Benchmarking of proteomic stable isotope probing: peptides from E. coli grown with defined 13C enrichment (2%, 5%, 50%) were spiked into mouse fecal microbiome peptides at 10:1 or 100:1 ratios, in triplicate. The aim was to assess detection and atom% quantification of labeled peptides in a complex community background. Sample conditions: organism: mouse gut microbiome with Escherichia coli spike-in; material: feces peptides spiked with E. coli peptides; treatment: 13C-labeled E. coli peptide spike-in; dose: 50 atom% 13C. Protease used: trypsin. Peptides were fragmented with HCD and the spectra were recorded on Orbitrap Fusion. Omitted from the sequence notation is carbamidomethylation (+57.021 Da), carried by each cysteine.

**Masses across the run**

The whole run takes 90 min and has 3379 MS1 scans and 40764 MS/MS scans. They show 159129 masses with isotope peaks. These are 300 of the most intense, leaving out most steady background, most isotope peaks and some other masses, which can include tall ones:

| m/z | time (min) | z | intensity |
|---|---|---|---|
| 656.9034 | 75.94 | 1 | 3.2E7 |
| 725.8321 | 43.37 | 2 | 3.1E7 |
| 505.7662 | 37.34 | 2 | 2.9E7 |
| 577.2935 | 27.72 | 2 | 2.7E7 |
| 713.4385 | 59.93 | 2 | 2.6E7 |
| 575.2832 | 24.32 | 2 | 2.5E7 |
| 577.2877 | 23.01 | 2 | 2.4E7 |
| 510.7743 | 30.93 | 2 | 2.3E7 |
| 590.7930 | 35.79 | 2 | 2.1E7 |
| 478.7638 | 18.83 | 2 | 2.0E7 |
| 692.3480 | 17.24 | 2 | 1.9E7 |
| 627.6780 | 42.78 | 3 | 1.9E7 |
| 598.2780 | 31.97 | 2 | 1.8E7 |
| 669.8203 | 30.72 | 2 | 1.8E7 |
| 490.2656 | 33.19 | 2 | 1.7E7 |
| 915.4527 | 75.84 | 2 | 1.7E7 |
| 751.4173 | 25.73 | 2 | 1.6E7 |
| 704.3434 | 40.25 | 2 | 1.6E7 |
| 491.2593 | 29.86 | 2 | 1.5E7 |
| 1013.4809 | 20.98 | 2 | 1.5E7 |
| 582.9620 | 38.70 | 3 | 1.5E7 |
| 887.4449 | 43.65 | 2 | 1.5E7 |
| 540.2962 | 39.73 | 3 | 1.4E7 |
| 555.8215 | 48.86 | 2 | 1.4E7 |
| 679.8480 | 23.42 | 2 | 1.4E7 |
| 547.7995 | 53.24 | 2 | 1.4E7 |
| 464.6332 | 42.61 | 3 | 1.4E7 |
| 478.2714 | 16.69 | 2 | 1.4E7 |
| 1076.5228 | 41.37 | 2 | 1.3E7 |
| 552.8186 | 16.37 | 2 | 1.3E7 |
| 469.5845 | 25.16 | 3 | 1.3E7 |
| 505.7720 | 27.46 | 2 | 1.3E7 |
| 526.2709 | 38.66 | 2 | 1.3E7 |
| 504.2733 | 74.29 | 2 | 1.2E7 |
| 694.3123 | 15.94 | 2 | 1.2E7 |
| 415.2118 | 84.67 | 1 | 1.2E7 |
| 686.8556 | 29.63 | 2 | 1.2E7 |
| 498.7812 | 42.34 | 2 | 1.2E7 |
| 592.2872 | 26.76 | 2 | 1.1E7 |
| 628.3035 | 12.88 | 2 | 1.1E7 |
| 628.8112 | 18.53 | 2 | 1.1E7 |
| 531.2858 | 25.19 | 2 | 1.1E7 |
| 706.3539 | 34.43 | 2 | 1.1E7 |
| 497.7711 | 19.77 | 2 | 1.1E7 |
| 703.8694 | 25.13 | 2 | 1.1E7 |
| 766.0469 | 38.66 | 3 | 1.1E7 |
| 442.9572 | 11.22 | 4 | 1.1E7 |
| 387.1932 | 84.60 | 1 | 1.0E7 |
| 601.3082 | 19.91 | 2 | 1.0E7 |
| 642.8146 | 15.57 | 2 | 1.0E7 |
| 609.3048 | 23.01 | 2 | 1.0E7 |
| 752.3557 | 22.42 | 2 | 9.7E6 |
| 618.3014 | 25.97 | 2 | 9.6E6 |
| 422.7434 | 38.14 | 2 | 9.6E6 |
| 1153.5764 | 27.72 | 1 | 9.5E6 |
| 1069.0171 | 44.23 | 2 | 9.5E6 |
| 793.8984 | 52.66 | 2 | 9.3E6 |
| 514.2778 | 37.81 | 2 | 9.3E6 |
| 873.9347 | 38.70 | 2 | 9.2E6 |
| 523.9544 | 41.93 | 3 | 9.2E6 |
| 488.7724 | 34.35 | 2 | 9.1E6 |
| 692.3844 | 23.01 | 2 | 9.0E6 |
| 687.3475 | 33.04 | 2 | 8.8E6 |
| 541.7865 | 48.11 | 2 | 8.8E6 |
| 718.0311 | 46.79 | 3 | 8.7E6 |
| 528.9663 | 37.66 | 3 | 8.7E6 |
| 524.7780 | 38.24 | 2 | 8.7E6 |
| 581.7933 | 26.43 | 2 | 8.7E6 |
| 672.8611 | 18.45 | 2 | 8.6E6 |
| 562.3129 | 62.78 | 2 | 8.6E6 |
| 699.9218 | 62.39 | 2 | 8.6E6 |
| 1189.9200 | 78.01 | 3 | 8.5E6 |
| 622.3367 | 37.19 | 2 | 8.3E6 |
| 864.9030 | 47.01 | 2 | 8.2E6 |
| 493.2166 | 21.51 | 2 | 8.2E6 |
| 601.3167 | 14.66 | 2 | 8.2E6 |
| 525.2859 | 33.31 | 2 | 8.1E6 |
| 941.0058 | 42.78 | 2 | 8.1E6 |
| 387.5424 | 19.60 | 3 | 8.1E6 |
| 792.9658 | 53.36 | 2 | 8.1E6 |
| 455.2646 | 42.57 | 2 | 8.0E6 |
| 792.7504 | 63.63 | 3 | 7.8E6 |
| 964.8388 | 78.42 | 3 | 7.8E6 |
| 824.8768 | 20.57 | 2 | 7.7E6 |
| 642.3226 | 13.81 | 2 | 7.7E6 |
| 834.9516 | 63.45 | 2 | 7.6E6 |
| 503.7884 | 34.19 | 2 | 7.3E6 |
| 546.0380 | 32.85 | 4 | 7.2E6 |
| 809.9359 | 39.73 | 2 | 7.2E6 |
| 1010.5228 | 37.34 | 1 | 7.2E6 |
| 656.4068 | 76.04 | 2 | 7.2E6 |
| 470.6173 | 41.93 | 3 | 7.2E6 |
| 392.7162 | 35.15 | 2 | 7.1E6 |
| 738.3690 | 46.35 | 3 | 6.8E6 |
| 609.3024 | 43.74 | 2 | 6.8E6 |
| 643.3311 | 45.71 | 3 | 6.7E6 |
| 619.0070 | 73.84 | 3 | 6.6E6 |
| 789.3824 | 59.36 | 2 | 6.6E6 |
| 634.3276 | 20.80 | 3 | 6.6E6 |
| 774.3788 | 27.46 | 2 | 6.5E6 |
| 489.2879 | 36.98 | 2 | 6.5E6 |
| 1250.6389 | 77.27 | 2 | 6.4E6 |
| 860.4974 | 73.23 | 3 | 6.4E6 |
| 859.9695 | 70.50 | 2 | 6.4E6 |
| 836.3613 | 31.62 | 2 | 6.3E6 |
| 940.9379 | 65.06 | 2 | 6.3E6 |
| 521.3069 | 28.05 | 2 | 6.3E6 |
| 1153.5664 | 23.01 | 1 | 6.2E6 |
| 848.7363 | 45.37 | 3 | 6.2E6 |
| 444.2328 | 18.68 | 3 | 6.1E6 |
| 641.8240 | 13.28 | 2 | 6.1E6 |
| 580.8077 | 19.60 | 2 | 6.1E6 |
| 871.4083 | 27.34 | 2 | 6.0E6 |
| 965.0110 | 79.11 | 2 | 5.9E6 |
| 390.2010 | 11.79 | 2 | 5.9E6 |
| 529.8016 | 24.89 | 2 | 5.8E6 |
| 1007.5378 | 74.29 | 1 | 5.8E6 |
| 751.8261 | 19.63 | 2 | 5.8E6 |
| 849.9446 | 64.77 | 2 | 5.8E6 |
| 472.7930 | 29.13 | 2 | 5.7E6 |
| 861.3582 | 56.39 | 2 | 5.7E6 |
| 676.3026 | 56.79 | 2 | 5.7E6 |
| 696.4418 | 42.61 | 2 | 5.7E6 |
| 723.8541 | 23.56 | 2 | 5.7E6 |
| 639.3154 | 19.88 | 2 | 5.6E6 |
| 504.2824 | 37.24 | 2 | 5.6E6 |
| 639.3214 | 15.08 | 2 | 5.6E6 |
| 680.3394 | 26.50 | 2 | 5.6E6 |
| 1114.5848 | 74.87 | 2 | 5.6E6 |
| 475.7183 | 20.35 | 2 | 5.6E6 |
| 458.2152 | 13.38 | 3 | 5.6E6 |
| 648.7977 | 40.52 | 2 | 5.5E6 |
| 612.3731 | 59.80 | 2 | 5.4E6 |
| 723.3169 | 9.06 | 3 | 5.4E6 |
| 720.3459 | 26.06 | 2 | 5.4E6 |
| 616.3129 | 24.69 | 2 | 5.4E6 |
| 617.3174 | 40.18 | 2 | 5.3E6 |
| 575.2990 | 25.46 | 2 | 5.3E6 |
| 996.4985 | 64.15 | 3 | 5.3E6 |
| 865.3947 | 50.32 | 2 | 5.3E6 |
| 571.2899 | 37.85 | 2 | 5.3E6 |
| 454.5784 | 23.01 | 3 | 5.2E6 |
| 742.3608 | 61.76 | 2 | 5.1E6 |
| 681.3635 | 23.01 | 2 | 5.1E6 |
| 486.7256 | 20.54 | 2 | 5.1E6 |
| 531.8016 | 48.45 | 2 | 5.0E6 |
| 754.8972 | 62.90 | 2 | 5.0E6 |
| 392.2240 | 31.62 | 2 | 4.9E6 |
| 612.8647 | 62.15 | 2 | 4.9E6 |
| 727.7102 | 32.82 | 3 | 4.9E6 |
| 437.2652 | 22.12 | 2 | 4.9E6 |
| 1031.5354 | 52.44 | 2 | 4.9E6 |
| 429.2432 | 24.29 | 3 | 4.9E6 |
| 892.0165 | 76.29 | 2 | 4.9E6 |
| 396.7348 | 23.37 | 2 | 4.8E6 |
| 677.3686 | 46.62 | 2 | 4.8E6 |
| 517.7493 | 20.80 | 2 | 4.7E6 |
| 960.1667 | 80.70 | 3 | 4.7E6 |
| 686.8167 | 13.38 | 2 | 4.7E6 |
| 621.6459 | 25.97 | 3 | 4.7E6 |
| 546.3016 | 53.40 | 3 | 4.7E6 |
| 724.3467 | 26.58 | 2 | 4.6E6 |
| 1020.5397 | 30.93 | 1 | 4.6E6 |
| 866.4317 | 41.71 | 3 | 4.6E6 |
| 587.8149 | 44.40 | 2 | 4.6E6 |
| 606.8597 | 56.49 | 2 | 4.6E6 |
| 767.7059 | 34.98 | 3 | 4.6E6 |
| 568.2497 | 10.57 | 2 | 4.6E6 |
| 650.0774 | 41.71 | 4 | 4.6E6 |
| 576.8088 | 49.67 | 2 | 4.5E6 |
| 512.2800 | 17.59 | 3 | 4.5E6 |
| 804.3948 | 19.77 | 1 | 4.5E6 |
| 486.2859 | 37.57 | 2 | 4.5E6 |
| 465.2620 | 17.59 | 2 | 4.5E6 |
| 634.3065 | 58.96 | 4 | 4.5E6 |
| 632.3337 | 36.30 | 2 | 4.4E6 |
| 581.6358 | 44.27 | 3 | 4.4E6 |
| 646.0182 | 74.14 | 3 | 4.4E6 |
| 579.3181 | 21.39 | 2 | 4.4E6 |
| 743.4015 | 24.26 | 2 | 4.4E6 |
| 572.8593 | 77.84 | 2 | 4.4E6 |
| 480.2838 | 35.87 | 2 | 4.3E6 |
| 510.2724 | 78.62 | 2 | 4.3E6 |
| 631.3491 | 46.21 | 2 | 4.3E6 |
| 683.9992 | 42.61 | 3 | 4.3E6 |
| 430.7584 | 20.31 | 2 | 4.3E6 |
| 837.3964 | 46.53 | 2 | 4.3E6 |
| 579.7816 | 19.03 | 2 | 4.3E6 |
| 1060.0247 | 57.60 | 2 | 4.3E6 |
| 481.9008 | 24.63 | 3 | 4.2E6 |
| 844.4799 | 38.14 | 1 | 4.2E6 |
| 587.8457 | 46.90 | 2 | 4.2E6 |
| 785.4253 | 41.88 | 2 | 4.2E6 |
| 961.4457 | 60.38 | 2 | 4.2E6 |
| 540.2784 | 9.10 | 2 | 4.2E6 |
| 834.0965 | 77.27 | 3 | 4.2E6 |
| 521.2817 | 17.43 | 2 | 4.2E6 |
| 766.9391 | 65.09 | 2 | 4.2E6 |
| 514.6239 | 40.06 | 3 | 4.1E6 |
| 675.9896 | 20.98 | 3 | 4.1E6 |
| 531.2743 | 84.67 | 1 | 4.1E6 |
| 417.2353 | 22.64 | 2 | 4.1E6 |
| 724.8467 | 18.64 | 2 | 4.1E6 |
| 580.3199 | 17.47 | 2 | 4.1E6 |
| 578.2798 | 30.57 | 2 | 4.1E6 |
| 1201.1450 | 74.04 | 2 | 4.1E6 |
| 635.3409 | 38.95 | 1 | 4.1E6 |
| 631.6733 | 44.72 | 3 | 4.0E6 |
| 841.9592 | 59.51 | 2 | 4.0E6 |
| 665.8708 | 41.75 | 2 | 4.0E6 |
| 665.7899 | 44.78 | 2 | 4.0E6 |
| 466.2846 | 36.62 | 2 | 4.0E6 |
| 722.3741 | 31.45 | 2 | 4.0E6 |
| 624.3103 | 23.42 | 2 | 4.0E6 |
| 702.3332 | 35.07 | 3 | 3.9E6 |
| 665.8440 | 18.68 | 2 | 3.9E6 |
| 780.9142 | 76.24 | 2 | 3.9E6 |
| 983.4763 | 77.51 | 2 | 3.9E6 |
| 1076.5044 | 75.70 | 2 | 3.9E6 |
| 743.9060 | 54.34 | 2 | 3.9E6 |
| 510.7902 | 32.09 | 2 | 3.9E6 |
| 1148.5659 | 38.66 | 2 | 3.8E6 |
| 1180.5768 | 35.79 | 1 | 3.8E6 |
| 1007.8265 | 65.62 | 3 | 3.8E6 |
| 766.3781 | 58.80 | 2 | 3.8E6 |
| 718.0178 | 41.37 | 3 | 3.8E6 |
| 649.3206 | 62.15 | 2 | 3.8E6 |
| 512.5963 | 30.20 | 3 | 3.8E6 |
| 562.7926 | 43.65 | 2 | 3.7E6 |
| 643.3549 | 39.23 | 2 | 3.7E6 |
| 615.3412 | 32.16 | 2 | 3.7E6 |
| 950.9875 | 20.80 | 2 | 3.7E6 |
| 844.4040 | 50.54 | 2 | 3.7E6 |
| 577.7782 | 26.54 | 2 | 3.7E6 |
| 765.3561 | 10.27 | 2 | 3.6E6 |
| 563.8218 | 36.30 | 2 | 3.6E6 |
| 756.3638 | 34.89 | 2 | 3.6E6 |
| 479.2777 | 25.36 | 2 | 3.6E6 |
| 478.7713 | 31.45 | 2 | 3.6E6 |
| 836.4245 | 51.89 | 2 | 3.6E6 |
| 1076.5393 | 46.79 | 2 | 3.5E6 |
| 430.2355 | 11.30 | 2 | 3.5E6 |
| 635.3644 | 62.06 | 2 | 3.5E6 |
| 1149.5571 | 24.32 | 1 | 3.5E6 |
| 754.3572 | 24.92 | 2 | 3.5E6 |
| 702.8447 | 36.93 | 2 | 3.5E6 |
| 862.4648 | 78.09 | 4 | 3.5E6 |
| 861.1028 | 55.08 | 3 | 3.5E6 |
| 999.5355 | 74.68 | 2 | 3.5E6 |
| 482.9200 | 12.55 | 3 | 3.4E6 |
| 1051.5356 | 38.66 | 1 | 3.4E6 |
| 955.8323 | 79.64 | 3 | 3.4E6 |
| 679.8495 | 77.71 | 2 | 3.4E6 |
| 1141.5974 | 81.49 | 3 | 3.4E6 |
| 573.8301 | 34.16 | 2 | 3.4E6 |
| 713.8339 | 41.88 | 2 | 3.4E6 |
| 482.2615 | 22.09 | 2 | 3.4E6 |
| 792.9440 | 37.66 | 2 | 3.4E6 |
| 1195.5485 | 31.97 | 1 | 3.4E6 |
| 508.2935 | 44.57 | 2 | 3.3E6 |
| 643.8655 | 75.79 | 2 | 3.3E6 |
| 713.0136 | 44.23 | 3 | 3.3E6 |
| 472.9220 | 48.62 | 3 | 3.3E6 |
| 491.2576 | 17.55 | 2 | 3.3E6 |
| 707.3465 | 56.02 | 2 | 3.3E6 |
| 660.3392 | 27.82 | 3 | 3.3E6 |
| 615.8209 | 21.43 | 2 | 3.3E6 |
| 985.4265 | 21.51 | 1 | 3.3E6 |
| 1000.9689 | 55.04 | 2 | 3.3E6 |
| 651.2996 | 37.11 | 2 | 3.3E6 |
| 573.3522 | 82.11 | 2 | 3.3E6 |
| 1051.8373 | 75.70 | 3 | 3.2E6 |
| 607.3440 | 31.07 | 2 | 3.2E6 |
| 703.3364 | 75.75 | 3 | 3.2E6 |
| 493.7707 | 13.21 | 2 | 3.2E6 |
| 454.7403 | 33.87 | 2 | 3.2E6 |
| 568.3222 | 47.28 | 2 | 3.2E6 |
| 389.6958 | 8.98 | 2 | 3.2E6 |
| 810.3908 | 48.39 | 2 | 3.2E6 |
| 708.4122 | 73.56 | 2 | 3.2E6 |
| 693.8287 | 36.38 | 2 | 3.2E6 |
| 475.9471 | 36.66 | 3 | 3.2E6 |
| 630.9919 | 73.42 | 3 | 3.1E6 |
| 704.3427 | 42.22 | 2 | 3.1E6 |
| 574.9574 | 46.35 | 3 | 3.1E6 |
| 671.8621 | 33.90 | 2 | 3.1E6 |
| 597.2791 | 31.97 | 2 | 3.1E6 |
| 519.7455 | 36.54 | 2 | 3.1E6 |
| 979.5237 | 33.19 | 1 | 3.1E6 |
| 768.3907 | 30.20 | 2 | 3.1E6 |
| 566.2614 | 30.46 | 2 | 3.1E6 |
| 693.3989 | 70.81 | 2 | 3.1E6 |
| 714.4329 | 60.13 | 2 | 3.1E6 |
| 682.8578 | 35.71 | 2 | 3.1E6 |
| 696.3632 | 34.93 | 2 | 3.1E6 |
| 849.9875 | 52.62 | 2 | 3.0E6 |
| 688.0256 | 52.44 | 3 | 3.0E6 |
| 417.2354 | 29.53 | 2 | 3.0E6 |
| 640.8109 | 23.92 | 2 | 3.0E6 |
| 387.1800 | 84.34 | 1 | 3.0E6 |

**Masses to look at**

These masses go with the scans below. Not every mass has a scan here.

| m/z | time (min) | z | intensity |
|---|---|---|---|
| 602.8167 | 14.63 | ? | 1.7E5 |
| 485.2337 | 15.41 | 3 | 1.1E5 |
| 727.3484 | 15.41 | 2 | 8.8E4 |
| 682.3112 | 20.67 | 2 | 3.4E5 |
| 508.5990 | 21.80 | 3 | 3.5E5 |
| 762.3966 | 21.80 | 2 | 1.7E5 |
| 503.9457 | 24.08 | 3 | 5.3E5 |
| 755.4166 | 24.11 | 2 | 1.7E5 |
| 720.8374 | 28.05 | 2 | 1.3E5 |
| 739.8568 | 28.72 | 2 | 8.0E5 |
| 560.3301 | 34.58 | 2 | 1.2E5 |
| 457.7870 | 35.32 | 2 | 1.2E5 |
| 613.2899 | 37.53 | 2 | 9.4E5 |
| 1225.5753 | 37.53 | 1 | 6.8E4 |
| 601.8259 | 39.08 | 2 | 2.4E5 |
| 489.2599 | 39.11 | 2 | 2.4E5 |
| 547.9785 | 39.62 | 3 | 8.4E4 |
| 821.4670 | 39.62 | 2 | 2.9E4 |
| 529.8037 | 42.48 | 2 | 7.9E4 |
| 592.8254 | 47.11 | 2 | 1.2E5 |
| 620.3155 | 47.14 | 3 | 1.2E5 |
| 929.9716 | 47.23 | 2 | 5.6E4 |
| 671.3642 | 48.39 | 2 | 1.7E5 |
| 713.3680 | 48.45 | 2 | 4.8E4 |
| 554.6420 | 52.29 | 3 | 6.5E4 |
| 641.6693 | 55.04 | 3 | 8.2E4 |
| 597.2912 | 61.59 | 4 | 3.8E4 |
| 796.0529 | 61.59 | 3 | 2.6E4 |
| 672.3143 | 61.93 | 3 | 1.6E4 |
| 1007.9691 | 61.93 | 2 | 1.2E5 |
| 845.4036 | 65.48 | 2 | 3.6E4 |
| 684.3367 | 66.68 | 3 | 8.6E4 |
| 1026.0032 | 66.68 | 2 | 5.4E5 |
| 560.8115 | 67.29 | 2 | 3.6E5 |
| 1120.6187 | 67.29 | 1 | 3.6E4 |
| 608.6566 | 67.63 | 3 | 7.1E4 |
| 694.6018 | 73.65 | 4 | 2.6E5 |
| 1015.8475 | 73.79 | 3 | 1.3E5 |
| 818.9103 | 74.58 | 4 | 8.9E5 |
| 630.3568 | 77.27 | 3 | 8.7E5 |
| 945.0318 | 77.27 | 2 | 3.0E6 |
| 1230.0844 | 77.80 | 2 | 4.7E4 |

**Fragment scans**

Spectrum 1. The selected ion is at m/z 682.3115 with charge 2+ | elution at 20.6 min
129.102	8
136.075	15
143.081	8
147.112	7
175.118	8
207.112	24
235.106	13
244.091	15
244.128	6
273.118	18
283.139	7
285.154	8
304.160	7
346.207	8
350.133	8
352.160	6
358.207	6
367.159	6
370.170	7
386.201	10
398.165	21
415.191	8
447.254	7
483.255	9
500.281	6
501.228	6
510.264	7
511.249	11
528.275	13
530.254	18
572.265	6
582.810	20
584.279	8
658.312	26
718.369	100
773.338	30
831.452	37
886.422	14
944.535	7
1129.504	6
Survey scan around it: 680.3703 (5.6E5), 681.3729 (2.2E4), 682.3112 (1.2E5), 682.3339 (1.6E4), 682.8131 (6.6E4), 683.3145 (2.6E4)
Fragment assignments: 175.118: y1 +R, 304.160: y2 +E, 530.254: y4 +PE, 658.312: y6 +GA, 773.338: y7 +D, 886.422: y8 +I, 1129.504: y10 +DQ, 235.106: b2 +AY, 350.133: b3 +D, 415.191: y3-H2O, 207.112: a2, 244.091: int. DGA, 136.075: imm. Y
ID: AYDQIDGAPEER - confident

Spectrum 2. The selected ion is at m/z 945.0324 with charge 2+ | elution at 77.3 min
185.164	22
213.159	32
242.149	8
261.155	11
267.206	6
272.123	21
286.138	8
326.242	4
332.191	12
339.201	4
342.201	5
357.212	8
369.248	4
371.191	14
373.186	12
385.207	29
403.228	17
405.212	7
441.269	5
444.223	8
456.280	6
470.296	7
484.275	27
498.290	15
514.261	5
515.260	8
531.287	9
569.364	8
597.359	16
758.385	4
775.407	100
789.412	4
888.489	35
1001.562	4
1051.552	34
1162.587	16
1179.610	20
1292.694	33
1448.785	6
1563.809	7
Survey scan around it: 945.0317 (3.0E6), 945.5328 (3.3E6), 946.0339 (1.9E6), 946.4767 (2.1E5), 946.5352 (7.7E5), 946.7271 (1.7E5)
Fragment assignments: 261.155: y3 +GGK, 332.191: y4 +A, 403.228: y5 +A, 531.287: y6 +Q, 775.407: y8 +PF, 888.489: y9 +L, 1051.552: y10 +Y, 1179.610: y11 +Q, 1292.694: y12 +L, 1448.785: y14 +GV, 1563.809: y15 +D, 213.159: b2 +VL, 326.242: b3 +I, 441.269: b4 +D, 498.290: b5 +G, 597.359: b6 +V, 1001.562: b9 +LQY, 514.261: y6-NH3, 758.385: y8-NH3, 1162.587: y11-NH3, 185.164: a2, 470.296: a5, 569.364: a6, 242.149: int. LQ, 272.123: int. DGV, 286.138: int. IDG, 342.201: int. LID, 373.186: int. PFQ, 385.207: int. IDGV, 405.212: int. LQY, 444.223: int. PFQA, 515.260: int. PFQAA
ID: VLIDGVLQYLPFQAAGGK - confident

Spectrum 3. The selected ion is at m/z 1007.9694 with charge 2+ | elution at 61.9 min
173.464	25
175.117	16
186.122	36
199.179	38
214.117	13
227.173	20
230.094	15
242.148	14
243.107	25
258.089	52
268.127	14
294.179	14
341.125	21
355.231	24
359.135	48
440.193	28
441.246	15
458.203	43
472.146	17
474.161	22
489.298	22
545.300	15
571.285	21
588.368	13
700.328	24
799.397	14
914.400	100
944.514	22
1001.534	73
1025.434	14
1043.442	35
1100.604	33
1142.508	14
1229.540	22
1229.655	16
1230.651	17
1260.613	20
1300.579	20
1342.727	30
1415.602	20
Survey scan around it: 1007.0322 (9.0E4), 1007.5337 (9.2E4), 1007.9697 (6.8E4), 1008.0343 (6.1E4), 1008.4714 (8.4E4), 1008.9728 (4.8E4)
Fragment assignments: 294.179: y2 +FK, 441.246: y3 +F, 914.400: y7, 1043.442: y8 +E, 1142.508: y9 +V, 1229.540: y10 +S, 1300.579: y11 +A, 1415.602: y12 +D, 227.173: b2 +LI, 355.231: b3 +Q, 1025.434: y8-H2O, 199.179: a2, 341.125: int. PCT-H2O, 359.135: int. PCT, 474.161: int. PCTD
ID: LIQNMDASVEPCTDFFK - confident
Probable second peptide in the scan: NVPCTVIEVGPCVVTQIK (2+), giving 214.117: b2, 489.298: y4, 588.368: y5, 944.514: y8, 1001.534: y9, 1100.604: y10, 1342.727: y12

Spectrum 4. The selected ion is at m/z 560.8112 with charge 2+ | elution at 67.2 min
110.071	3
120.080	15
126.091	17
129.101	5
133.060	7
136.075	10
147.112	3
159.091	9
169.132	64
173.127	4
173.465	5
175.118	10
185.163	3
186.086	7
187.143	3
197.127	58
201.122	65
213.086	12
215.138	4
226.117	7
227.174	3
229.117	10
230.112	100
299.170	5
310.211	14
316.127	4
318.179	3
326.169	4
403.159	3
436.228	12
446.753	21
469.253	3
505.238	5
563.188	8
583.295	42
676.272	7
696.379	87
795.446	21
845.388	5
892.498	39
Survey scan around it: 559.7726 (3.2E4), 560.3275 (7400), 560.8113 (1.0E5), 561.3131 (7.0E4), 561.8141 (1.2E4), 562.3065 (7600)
Fragment assignments: 175.118: y1 +R, 436.228: y3 +FN, 583.295: y4 +F, 696.379: y5 +I, 795.446: y6 +V, 892.498: y7 +P, 446.753: y7++, 229.117: b2 +DI, 326.169: b3 +P, 201.122: a2, 169.132: int. PV-CO, 197.127: int. PV, 310.211: int. IPV, 120.080: imm. F
ID: DIPVIFFNR - confident

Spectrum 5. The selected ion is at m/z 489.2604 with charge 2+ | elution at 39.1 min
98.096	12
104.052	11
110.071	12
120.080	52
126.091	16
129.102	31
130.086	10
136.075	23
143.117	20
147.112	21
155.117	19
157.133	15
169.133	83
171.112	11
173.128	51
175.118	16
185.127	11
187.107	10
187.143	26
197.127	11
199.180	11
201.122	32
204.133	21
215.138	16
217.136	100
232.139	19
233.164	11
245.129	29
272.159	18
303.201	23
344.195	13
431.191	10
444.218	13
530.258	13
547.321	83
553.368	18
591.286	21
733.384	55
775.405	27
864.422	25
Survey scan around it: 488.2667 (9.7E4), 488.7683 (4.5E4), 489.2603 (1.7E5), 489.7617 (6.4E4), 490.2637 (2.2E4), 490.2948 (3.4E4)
Fragment assignments: 147.112: y1 +K, 204.133: y2 +G, 303.201: y3 +V, 547.321: y5 +PF, 733.384: y7 +AD, 864.422: y8 +M, 245.129: b2 +IM, 431.191: b4 +AD, 129.102: y1-H2O, 130.086: y1-NH3, 187.107: y2-NH3, 217.136: a2, 344.195: int. PFV, 104.052: imm. M, 120.080: imm. F
ID: IMADPFVGK - confident

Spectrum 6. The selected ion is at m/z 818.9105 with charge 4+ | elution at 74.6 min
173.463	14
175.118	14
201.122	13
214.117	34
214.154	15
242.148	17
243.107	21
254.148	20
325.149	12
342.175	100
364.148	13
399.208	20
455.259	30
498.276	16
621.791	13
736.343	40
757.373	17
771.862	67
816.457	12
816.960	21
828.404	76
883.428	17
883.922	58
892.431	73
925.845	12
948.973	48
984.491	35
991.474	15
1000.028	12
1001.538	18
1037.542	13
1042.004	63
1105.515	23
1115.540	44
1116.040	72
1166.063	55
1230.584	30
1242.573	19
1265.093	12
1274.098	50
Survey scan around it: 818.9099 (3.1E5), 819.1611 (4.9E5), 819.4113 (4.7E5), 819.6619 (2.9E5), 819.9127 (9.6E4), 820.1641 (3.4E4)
Fragment assignments: 175.118: y1 +R, 399.208: y3 +SH, 498.276: y4 +V, 757.373: y6 +CV, 828.404: y7 +A, 991.474: y8 +Y, 1105.515: y9 +N, 1242.573: y10 +H, 621.791: y10++, 736.343: y12++ +TQ, 771.862: y13++ +A, 892.431: y15++ +QL, 948.973: y16++ +I, 984.491: y17++ +A, 1042.004: y18++ +D, 1115.540: y19++ +F, 1166.063: y20++ +T, 1230.584: y21++ +E, 1274.098: y22++ +S, 214.117: b2 +VN, 342.175: b3 +Q, 455.259: b4 +I, 883.428: y15-H2O++, 883.922: y15-NH3++, 1265.093: y22-H2O++, 325.149: b3-NH3, 201.122: int. LS, 214.154: int. QI-CO, 242.148: int. QI, 243.107: int. NQ, 364.148: int. TFD, 1116.040: y19++ iso1
ID: VNQIGTLSETFDAIQLATQHNYACVVSHR - confident

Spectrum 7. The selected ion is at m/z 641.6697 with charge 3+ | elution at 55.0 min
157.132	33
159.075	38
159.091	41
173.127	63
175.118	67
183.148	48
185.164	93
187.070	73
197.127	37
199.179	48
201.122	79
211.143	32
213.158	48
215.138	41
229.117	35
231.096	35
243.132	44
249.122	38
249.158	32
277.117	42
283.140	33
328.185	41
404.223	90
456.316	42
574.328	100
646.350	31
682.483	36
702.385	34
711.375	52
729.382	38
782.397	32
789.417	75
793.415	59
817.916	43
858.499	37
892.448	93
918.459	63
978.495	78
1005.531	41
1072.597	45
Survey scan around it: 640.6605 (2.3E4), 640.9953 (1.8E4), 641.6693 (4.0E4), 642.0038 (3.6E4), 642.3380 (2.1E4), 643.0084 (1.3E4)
Fragment assignments: none made
ID: unassigned

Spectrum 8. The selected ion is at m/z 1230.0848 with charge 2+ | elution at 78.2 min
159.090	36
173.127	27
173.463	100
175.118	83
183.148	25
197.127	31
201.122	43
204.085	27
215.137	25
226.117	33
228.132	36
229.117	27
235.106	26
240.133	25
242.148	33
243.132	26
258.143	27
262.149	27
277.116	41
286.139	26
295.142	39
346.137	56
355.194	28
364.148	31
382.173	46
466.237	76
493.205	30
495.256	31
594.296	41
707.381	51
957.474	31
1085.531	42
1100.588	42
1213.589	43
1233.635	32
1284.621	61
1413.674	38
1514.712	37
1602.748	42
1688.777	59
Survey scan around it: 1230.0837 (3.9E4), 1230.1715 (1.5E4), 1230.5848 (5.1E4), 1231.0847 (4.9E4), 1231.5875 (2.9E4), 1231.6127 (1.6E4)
Fragment assignments: 175.118: y1 +R, 262.149: y2 +S, 466.237: y4 +GF, 594.296: y5 +Q, 707.381: y6 +L, 957.474: y8 +SY, 1085.531: y9 +Q, 1213.589: y10 +Q, 1284.621: y11 +A, 1413.674: y12 +E, 1514.712: y13 +T, 1688.777: y15 +SS, 277.116: b2 +FE, 364.148: b3 +S, 346.137: b3-H2O, 493.205: b4-H2O, 173.127: int. LS-CO, 201.122: int. LS, 235.106: int. SF, 242.148: int. LQ, 295.142: int. FF, 382.173: int. SFF, 495.256: int. SFFL
ID: FESFFLSSTEAQQSYLQGFSR - confident

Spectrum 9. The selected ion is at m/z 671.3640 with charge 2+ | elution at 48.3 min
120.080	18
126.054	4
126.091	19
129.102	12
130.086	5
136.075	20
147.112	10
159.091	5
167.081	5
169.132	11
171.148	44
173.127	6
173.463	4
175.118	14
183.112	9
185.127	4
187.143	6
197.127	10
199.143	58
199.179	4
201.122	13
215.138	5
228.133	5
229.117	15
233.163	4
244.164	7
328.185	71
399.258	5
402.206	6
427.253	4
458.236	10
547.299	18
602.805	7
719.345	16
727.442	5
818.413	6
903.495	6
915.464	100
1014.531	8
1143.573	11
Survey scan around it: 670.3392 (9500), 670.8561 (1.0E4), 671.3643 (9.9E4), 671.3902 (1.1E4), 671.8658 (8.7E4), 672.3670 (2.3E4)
Fragment assignments: 175.118: y1 +R, 547.299: y5, 719.345: y7 +GD, 818.413: y8 +V, 915.464: y9 +P, 458.236: y9++, 1014.531: y10 +V, 1143.573: y11 +E, 199.143: b2 +VV, 328.185: b3 +E, 427.253: b4 +V, 171.148: a2, 399.258: a4, 169.132: int. VP-CO, 197.127: int. VP, 201.122: int. VE-CO, 229.117: int. VE
ID: VVEVPVGDAMLGR - confident

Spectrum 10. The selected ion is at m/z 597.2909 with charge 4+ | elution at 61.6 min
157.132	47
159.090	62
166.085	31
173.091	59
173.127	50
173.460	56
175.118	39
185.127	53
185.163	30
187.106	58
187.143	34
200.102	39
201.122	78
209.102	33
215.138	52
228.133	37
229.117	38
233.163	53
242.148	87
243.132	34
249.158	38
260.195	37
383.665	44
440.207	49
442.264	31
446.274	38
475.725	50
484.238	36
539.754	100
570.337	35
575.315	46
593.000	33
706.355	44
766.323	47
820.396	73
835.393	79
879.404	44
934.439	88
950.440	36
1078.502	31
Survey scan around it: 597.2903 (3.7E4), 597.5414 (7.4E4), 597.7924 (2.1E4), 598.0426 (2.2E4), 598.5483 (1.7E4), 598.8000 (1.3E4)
Fragment assignments: 260.195: y2 +IK, 446.274: y3 +W, 575.315: y4 +E, 706.355: y5 +M, 820.396: y6 +N, 934.439: y7 +N, 209.102: b2 +AH, 766.323: b7, 383.665: b7++, 879.404: b8 +I, 440.207: b8++, 950.440: b9 +A, 475.725: b9++, 1078.502: b10 +Q, 539.754: b10++, 157.132: int. AI-CO, 185.127: int. AI, 200.102: int. AQ, 228.133: int. NI, 159.090: imm. W
ID: AHEGHYAIAQFNINNMEWIK - confident

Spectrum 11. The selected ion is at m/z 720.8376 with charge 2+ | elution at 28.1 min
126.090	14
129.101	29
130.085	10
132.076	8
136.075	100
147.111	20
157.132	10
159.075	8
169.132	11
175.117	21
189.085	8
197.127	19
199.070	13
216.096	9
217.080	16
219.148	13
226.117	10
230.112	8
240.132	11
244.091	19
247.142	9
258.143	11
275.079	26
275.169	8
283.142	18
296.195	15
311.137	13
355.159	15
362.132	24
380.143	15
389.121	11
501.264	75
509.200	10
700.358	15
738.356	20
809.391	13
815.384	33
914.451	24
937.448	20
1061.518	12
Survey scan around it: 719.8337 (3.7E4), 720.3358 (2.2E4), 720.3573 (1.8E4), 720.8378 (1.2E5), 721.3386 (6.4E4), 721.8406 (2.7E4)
Fragment assignments: 147.111: y1 +K, 275.169: y2 +Q, 501.264: y4 +PQ(+0.98), 700.358: y6 +AQ, 815.384: y7 +D, 914.451: y8 +V, 1061.518: y9 +F, 217.080: b2 +ES, 380.143: b3 +Y, 129.101: y1-H2O, 130.085: y1-NH3, 258.143: y2-NH3, 199.070: b2-H2O, 362.132: b3-H2O, 509.200: b4-H2O, 189.085: a2, 219.148: int. FV-CO, 226.117: int. QP, 247.142: int. FV, 283.142: int. YF-CO, 311.137: int. YF, 355.159: int. QPQ(+0.98), 136.075: imm. Y
ID: ESYFVDAQPQ(+0.98)QK - fairly confident

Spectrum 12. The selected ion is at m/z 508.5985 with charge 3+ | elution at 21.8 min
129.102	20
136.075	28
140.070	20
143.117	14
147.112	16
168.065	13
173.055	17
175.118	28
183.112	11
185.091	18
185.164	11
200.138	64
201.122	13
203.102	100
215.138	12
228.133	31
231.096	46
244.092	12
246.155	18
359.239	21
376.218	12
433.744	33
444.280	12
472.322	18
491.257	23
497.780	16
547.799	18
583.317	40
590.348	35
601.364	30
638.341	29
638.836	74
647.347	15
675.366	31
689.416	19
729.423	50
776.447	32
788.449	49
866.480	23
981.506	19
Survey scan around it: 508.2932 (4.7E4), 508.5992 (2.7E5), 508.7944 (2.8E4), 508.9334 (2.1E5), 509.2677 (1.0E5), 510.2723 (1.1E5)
Fragment assignments: 175.118: y1 +R, 246.155: y2 +A, 359.239: y3 +I, 472.322: y4 +L, 601.364: y5 +E, 729.423: y6 +Q, 866.480: y7 +H, 433.744: y7++, 981.506: y8 +D, 491.257: y8++, 547.799: y9++ +L, 583.317: y10++ +A, 647.347: y11++ +Q, 231.096: b2 +TE, 638.341: y11-H2O++, 638.836: y11-NH3++, 203.102: a2
ID: TEQALDHQELIAR - confident

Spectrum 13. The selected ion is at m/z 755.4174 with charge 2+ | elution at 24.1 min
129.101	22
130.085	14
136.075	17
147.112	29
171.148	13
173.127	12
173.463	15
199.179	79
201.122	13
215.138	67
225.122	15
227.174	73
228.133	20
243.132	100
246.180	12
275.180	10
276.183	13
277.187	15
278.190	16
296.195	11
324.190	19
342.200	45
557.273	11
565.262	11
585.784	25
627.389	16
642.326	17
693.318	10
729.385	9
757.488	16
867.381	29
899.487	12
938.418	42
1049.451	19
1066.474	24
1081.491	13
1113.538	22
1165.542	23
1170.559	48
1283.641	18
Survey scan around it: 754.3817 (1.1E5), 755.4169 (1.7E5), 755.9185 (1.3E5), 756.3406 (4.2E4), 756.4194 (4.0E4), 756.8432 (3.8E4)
Fragment assignments: 147.112: y1 +K, 246.180: y2 +V, 627.389: y6, 1113.538: y10, 557.273: y10++, 1170.559: y11 +G, 585.784: y11++, 1283.641: y12 +I, 642.326: y12++, 227.174: b2 +LI, 129.101: y1-H2O, 130.085: y1-NH3, 199.179: a2, 228.133: int. GAV
ID: LIIGPCNDRPGAVK - fairly confident

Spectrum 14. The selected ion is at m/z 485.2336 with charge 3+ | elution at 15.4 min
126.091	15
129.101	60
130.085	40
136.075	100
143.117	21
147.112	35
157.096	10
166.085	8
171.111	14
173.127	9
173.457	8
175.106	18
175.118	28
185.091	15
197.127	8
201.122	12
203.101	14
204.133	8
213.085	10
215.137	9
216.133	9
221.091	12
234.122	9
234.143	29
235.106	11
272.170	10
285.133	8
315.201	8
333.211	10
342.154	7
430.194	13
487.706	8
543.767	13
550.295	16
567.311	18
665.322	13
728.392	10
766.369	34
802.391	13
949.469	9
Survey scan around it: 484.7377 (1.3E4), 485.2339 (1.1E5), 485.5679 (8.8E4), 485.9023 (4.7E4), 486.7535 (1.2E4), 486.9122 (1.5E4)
Fragment assignments: 147.112: y1 +K, 234.143: y2 +S, 333.211: y3 +V, 567.311: y5 +SF, 949.469: y9, 543.767: y10++ +H, 221.091: b2 +YG, 487.706: b9++, 129.101: y1-H2O, 130.085: y1-NH3, 216.133: y2-H2O, 315.201: y3-H2O, 235.106: int. SF, 285.133: int. FH, 342.154: int. GFH, 136.075: imm. Y
ID: YGFHGTSHSFVSK - confident

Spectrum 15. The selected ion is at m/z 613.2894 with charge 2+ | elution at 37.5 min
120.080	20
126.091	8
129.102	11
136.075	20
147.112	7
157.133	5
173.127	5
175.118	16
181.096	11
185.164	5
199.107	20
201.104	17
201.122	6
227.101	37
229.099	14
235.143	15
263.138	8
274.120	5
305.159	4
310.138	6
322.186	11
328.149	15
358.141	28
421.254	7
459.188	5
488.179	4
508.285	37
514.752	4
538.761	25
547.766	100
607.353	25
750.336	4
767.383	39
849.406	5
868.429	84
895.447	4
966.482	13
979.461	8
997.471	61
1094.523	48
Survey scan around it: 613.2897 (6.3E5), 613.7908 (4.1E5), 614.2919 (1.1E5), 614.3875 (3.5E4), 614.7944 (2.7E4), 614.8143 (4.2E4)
Fragment assignments: 175.118: y1 +R, 322.186: y2 +F, 421.254: y3 +V, 508.285: y4 +S, 607.353: y5 +V, 767.383: y6 +C, 868.429: y7 +T, 997.471: y8 +E, 1094.523: y9 +P, 547.766: y9++, 229.099: b2 +MP, 358.141: b3 +E, 459.188: b4 +T, 305.159: y2-NH3, 979.461: y8-H2O, 538.761: y9-H2O++, 201.104: a2, 199.107: int. PE-CO, 227.101: int. PE, 310.138: int. PET-H2O, 328.149: int. PET, 488.179: int. PETC, 120.080: imm. F
ID: MPETCVSVFR - confident

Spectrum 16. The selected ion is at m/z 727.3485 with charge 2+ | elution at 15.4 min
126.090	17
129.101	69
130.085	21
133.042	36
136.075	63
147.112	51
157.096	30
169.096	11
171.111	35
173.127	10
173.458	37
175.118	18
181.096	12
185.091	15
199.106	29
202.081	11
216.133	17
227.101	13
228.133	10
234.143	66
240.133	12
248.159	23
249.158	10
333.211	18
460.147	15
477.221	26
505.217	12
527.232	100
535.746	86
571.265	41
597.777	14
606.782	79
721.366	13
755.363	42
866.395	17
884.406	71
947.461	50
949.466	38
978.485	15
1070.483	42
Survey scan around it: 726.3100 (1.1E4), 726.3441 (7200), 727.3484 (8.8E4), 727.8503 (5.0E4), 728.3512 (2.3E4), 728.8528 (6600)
The same neutral mass as scan 14, at another charge and at about the same time. Recurring here: scan 14's y1, y2, y3 and y9.
Fragment assignments: 147.112: y1 +K, 234.143: y2 +S, 333.211: y3 +V, 949.466: y9, 505.217: b4, 129.101: y1-H2O, 130.085: y1-NH3, 216.133: y2-H2O, 477.221: a4, 136.075: imm. Y
ID: YGFHGTSHSFVSK - fairly confident

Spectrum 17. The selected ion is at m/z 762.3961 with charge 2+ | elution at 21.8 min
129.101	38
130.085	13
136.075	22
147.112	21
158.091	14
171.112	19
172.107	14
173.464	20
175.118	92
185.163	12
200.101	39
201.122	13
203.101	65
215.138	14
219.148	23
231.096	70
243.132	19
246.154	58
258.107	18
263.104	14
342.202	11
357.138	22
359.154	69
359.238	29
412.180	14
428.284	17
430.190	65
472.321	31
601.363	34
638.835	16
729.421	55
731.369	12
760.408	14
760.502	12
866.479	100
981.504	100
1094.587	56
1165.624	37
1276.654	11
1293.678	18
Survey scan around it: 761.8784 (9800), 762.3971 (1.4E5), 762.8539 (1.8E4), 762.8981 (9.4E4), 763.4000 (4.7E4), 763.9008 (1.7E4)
The same neutral mass as scan 12, at another charge and at about the same time. The peaks in common include scan 12's y1, y2, y3, y4, y5, y6, y7 and y8.
Fragment assignments: 175.118: y1 +R, 246.154: y2 +A, 359.238: y3 +I, 472.321: y4 +L, 601.363: y5 +E, 729.421: y6 +Q, 866.479: y7 +H, 981.504: y8 +D, 1094.587: y9 +L, 1165.624: y10 +A, 1293.678: y11 +Q, 231.096: b2 +TE, 359.154: b3 +Q, 430.190: b4 +A, 158.091: y1-NH3, 1276.654: y11-NH3, 638.835: y11-NH3++, 412.180: b4-H2O, 203.101: a2, 172.107: int. QA-CO, 200.101: int. QA, 215.138: int. EL-CO, 243.132: int. EL, 258.107: int. EQ
ID: TEQALDHQELIAR - confident

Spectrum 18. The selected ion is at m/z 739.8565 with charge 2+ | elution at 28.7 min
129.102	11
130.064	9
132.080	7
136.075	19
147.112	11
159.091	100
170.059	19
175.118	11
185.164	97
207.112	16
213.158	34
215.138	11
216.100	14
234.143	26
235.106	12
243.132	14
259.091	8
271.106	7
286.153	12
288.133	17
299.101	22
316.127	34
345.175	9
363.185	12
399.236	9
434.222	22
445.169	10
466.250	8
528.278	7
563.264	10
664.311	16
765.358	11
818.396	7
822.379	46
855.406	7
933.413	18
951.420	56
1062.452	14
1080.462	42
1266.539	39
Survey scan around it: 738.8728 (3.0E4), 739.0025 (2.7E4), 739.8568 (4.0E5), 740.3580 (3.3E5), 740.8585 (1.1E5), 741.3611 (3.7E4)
Fragment assignments: none made
ID: no confident match

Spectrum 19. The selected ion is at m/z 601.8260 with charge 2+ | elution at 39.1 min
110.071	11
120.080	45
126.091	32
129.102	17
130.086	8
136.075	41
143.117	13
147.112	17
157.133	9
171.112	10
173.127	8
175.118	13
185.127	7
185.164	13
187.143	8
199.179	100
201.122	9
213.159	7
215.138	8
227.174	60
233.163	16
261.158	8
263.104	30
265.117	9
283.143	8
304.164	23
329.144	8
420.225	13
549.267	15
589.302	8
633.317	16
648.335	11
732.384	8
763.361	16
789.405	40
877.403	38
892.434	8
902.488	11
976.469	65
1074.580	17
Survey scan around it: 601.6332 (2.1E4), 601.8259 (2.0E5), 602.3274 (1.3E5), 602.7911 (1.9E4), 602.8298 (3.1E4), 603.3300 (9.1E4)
Fragment assignments: 147.112: y1 +K, 420.225: y3 +CL, 549.267: y4 +E, 648.335: y5 +V, 763.361: y6 +D, 877.403: y7 +N, 976.469: y8 +V, 227.174: b2 +LI, 129.102: y1-H2O, 130.086: y1-NH3, 199.179: a2, 185.164: int. IV-CO, 213.159: int. IV, 329.144: int. VND
ID: LIVNDVECLK - confident

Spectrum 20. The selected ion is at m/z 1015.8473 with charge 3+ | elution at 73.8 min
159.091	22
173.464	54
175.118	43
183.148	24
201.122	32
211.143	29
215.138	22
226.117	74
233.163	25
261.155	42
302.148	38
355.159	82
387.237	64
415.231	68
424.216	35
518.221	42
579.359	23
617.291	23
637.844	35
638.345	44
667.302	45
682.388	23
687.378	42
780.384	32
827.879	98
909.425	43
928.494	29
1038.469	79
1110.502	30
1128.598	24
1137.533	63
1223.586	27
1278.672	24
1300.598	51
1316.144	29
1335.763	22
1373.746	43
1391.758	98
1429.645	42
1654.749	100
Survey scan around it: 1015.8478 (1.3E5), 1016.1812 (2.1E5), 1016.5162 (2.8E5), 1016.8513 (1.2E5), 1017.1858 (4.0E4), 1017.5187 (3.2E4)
Fragment assignments: none made
ID: none found

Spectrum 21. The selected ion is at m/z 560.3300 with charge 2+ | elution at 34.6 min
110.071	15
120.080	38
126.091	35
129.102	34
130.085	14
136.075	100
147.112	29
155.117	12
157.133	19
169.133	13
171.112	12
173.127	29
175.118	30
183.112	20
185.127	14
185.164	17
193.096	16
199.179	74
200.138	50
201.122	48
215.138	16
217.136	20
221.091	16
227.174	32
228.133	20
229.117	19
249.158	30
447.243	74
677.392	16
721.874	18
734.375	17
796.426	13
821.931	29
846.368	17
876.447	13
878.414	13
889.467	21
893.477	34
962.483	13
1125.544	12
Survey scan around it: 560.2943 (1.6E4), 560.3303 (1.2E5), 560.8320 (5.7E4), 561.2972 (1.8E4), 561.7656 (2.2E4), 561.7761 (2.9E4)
Fragment assignments: 147.112: y1 +K, 796.426: y7, 893.477: y8 +P, 447.243: y8++, 227.174: b2 +LL, 129.102: y1-H2O, 130.085: y1-NH3, 876.447: y8-NH3, 199.179: a2, 110.071: imm. H
ID: LLPGLDLNHK - tentative

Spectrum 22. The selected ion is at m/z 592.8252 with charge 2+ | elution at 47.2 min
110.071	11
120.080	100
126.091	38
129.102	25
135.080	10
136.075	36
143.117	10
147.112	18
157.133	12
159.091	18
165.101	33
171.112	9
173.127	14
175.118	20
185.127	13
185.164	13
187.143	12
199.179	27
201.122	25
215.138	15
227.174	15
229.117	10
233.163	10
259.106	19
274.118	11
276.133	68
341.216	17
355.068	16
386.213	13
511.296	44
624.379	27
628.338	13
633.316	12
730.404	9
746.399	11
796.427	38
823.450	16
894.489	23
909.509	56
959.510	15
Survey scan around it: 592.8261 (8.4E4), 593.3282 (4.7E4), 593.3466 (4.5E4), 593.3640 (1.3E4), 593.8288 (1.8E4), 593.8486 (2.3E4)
Fragment assignments: 175.118: y1 +R, 511.296: y5, 624.379: y6 +I, 796.427: y8 +GD, 909.509: y9 +L, 276.133: b2 +FQ, 259.106: b2-NH3, 143.117: int. LG-CO, 171.112: int. LG, 201.122: int. DI-CO, 229.117: int. DI, 120.080: imm. F
ID: FQLGDIPAAPR - confident

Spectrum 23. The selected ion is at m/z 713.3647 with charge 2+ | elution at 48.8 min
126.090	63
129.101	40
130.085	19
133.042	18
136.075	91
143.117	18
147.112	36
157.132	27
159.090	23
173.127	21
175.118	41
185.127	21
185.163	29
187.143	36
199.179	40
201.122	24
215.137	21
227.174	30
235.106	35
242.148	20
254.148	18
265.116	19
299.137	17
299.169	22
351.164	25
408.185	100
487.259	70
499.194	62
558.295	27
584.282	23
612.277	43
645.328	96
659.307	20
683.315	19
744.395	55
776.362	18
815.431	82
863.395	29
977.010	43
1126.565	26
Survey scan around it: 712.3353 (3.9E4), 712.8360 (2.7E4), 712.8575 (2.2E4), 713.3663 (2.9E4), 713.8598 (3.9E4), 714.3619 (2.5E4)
Fragment assignments: 175.118: y1 +R, 1126.565: y10
ID: ADLPEDEALSLPR - tentative; EGGKGPRGETGPAGR - doubtful
More than one sequence is compatible with the scan.

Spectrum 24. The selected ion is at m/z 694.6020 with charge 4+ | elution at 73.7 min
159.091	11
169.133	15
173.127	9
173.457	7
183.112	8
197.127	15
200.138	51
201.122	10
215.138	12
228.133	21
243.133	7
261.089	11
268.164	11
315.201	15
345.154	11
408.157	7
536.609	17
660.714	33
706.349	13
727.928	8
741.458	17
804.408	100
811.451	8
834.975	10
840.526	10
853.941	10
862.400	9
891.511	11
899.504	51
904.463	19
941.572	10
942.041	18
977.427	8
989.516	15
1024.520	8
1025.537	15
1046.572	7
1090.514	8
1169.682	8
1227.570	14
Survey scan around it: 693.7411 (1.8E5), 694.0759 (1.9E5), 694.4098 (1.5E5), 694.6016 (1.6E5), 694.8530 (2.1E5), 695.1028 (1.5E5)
Fragment assignments: 862.400: y8, 977.427: y9 +D, 1090.514: y10 +L, 1227.570: y11 +H, 706.349: y13++ +AI, 804.408: y15++ +PV, 536.609: y15+++, 853.941: y16++ +V, 904.463: y17++ +T, 989.516: y19++ +GI, 228.133: b2 +NI, 201.122: y2-NH3, 200.138: a2, 169.133: int. VP-CO, 197.127: int. VP, 215.138: int. IT, 261.089: int. ME, 268.164: int. PVA, 408.157: int. MEF
ID: NIMEFYGITVPVAIHLDHGTYEGAK - fairly confident

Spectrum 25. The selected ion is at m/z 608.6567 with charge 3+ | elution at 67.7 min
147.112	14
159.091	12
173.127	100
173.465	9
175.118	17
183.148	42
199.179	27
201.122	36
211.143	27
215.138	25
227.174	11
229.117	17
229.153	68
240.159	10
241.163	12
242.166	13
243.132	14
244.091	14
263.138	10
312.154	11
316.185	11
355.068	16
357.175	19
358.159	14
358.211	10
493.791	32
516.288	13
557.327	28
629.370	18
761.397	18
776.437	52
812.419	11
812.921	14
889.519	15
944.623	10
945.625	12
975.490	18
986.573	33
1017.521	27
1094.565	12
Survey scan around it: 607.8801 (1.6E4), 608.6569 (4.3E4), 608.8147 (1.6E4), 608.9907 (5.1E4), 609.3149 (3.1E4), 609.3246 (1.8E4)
Fragment assignments: none made
ID: no reliable match

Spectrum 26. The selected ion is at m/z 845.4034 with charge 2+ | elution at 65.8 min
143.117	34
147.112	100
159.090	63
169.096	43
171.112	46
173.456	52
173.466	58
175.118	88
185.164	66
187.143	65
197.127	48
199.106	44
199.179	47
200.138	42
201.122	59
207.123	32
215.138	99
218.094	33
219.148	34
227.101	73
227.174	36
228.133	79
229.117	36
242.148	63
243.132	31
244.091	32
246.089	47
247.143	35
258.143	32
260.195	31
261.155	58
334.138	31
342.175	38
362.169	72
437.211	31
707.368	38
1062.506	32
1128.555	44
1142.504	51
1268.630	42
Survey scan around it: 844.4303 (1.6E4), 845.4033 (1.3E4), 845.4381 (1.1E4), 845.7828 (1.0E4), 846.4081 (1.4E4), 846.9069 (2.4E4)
Fragment assignments: 147.112: y1 +K, 261.155: y3 +GG, 707.368: y7, 215.138: b2 +IT, 197.127: b2-H2O, 187.143: a2, 244.091: int. EGG
ID: ITSNM(+15.99)FCLGFLEGGK - fairly confident

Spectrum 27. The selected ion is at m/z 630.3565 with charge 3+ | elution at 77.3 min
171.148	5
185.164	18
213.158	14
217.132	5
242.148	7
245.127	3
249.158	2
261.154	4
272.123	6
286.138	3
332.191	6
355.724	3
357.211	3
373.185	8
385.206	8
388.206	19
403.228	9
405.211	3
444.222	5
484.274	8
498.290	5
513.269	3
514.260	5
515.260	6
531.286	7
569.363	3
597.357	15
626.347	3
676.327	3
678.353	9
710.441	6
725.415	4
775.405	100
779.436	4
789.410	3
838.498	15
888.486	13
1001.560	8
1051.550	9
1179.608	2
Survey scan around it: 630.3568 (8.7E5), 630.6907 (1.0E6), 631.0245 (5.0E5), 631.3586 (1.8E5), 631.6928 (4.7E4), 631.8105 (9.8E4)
Same neutral mass as scan 2, in a different charge state and at about the same time. Shared peaks include that scan's y3, y4, y5, y6, y8, y9, y10 and y11.
Fragment assignments: 261.154: y3 +GGK, 332.191: y4 +A, 403.228: y5 +A, 531.286: y6 +Q, 678.353: y7 +F, 775.405: y8 +P, 388.206: y8++, 888.486: y9 +L, 1051.550: y10 +Y, 1179.608: y11 +Q, 213.158: b2 +VL, 498.290: b5 +IDG, 597.357: b6 +V, 710.441: b7 +L, 838.498: b8 +Q, 1001.560: b9 +Y, 514.260: y6-NH3, 185.164: a2, 569.363: a6, 217.132: int. PF-CO, 242.148: int. LQ, 245.127: int. PF, 272.123: int. DGV, 286.138: int. IDG, 373.185: int. PFQ, 385.206: int. IDGV, 405.211: int. LQY, 444.222: int. PFQA, 515.260: int. PFQAA
ID: VLIDGVLQYLPFQAAGGK - confident

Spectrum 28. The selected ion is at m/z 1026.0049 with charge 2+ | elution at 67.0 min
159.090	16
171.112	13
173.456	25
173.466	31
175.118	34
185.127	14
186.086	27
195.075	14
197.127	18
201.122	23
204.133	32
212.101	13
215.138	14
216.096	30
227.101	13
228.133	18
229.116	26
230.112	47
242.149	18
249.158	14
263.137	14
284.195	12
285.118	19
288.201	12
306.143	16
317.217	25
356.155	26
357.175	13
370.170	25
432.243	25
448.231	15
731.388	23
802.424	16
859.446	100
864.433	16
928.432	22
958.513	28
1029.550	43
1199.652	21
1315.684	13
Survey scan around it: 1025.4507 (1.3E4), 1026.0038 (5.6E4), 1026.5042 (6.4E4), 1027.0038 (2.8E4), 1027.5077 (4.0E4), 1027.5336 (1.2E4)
Fragment assignments: 204.133: y2 +GK, 317.217: y3 +L, 432.243: y4 +D, 731.388: y7 +GLE, 802.424: y8 +A, 859.446: y9 +G, 958.513: y10 +V, 1029.550: y11 +A, 1199.652: y13 +GL, 230.112: b2 +TQ, 212.101: b2-H2O, 370.170: b4-H2O, 171.112: int. GL, 185.127: int. LA, 186.086: int. GAG, 201.122: int. DL-CO, 216.096: int. QS, 228.133: int. AVG, 229.116: int. DL, 242.149: int. GLA, 284.195: int. LAV, 306.143: int. SAF, 357.175: int. DGLA
ID: TQSAFSDDGLAVGAGLEDLGK - confident

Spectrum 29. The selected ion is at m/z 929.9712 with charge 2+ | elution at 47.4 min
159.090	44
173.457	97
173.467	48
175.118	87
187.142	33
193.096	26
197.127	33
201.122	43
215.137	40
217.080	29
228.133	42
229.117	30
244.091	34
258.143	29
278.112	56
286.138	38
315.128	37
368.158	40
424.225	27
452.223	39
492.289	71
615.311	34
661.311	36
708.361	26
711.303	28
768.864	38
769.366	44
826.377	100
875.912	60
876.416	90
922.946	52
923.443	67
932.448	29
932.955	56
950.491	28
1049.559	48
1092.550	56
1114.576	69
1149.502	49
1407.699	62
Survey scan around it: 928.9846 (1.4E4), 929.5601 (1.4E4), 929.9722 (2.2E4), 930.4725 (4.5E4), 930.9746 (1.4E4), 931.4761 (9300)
Fragment assignments: 175.118: y1 +R, 492.289: y4 +FGL, 708.361: y6 +TD, 950.491: y8 +IE, 1049.559: y9 +V, 1407.699: y13, 452.223: b4, 711.303: b7 +GSD, 424.225: a4
ID: VSQHGSDVVIETDFGLR - fairly confident

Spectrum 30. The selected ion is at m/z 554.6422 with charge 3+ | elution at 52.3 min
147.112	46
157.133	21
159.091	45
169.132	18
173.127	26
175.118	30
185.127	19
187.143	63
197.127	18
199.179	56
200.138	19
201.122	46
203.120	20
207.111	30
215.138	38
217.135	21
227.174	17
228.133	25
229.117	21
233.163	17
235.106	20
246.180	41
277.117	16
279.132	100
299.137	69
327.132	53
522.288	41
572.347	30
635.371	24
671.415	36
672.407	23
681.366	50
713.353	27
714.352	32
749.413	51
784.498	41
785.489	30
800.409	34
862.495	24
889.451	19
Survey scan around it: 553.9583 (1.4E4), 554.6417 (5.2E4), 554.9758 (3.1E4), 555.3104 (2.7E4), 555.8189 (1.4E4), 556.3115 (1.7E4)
Fragment assignments: 147.112: y1 +K, 246.180: y2 +V, 522.288: y4 +FE, 635.371: y5 +I, 749.413: y6 +N, 862.495: y7 +I, 201.122: b2 +VT, 800.409: b7, 173.127: a2
ID: VTDKDIQINIFEVK - confident

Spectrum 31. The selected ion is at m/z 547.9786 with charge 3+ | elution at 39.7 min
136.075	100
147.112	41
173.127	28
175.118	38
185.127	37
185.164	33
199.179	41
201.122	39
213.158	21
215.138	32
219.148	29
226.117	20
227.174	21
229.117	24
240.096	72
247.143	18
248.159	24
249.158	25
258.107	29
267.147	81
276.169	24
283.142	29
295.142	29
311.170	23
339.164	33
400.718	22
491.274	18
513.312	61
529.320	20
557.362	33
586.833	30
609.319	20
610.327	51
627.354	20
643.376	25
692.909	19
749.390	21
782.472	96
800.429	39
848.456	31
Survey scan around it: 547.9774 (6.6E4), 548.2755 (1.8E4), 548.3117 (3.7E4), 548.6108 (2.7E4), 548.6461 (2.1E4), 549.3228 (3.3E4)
Fragment assignments: 147.112: y1 +K, 248.159: y2 +T, 557.362: y5 +PVI, 782.472: y7 +PQ, 529.320: y9++ +FK, 586.833: y10++ +D, 643.376: y11++ +I, 692.909: y12++ +V, 258.107: b2 +EQ, 240.096: b2-H2O, 339.164: b3-H2O
ID: EQVIDFKPQPVITK - confident

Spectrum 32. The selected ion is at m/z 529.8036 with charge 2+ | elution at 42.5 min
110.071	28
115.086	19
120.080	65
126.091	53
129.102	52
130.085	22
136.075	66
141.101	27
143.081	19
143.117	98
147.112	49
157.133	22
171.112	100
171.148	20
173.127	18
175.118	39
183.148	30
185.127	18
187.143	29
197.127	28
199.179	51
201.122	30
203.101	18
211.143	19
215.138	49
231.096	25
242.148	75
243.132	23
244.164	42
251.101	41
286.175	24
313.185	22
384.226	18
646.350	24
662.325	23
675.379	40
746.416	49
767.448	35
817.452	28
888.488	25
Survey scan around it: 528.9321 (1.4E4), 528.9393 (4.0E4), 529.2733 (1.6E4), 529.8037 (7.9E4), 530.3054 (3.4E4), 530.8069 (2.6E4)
Fragment assignments: 147.112: y1 +K, 244.164: y2 +P, 675.379: y6, 746.416: y7 +A, 817.452: y8 +A, 888.488: y9 +A, 171.112: b2 +GL, 242.148: b3 +A, 313.185: b4 +A, 384.226: b5 +A, 129.102: y1-H2O, 130.085: y1-NH3, 143.117: a2, 115.086: int. AA-CO, 143.081: int. AA, 157.133: int. LA-CO, 185.127: int. LA, 120.080: imm. F
ID: GLAAAGLNFPK - confident

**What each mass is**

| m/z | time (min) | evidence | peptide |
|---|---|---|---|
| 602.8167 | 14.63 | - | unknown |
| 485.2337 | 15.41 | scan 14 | YGFHGTSHSFVSK |
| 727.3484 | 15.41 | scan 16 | YGFHGTSHSFVSK |
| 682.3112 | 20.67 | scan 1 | AYDQIDGAPEER |
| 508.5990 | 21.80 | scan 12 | TEQALDHQELIAR |
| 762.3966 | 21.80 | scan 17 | TEQALDHQELIAR |
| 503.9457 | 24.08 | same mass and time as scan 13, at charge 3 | LIIGPCNDRPGAVK |
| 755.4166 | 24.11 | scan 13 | LIIGPCNDRPGAVK |
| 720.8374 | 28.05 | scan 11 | ESYFVDAQPQ(+0.98)QK |
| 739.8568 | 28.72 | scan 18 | unknown |
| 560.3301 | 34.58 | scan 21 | LLPGLDLNHK (uncertain) |
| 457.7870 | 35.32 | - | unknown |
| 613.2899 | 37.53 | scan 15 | MPETCVSVFR |
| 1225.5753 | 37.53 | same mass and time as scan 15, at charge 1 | MPETCVSVFR |
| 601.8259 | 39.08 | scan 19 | LIVNDVECLK |
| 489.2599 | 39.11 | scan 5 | IMADPFVGK |
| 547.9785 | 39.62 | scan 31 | EQVIDFKPQPVITK |
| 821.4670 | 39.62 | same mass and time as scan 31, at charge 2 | EQVIDFKPQPVITK |
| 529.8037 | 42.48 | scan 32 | GLAAAGLNFPK |
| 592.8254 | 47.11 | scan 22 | FQLGDIPAAPR |
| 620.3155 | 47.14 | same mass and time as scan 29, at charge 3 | VSQHGSDVVIETDFGLR |
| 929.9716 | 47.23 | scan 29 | VSQHGSDVVIETDFGLR |
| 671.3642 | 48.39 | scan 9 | VVEVPVGDAMLGR |
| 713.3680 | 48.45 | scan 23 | ADLPEDEALSLPR (uncertain) |
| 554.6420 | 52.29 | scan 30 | VTDKDIQINIFEVK |
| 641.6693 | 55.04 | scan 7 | unknown |
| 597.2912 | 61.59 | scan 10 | AHEGHYAIAQFNINNMEWIK |
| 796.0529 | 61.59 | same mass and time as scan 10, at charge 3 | AHEGHYAIAQFNINNMEWIK |
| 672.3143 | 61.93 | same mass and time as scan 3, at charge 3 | LIQNMDASVEPCTDFFK |
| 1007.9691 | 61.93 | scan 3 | LIQNMDASVEPCTDFFK |
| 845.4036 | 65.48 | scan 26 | ITSNM(+15.99)FCLGFLEGGK |
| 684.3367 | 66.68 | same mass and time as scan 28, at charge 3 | TQSAFSDDGLAVGAGLEDLGK |
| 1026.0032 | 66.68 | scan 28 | TQSAFSDDGLAVGAGLEDLGK |
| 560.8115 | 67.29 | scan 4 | DIPVIFFNR |
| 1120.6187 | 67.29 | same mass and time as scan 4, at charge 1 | DIPVIFFNR |
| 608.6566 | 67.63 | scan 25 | unknown |
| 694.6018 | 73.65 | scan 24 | NIMEFYGITVPVAIHLDHGTYEGAK |
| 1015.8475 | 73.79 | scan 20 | unknown |
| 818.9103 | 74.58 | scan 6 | VNQIGTLSETFDAIQLATQHNYACVVSHR |
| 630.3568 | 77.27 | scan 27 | VLIDGVLQYLPFQAAGGK |
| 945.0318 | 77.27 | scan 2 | VLIDGVLQYLPFQAAGGK |
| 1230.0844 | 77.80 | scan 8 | FESFFLSSTEAQQSYLQGFSR |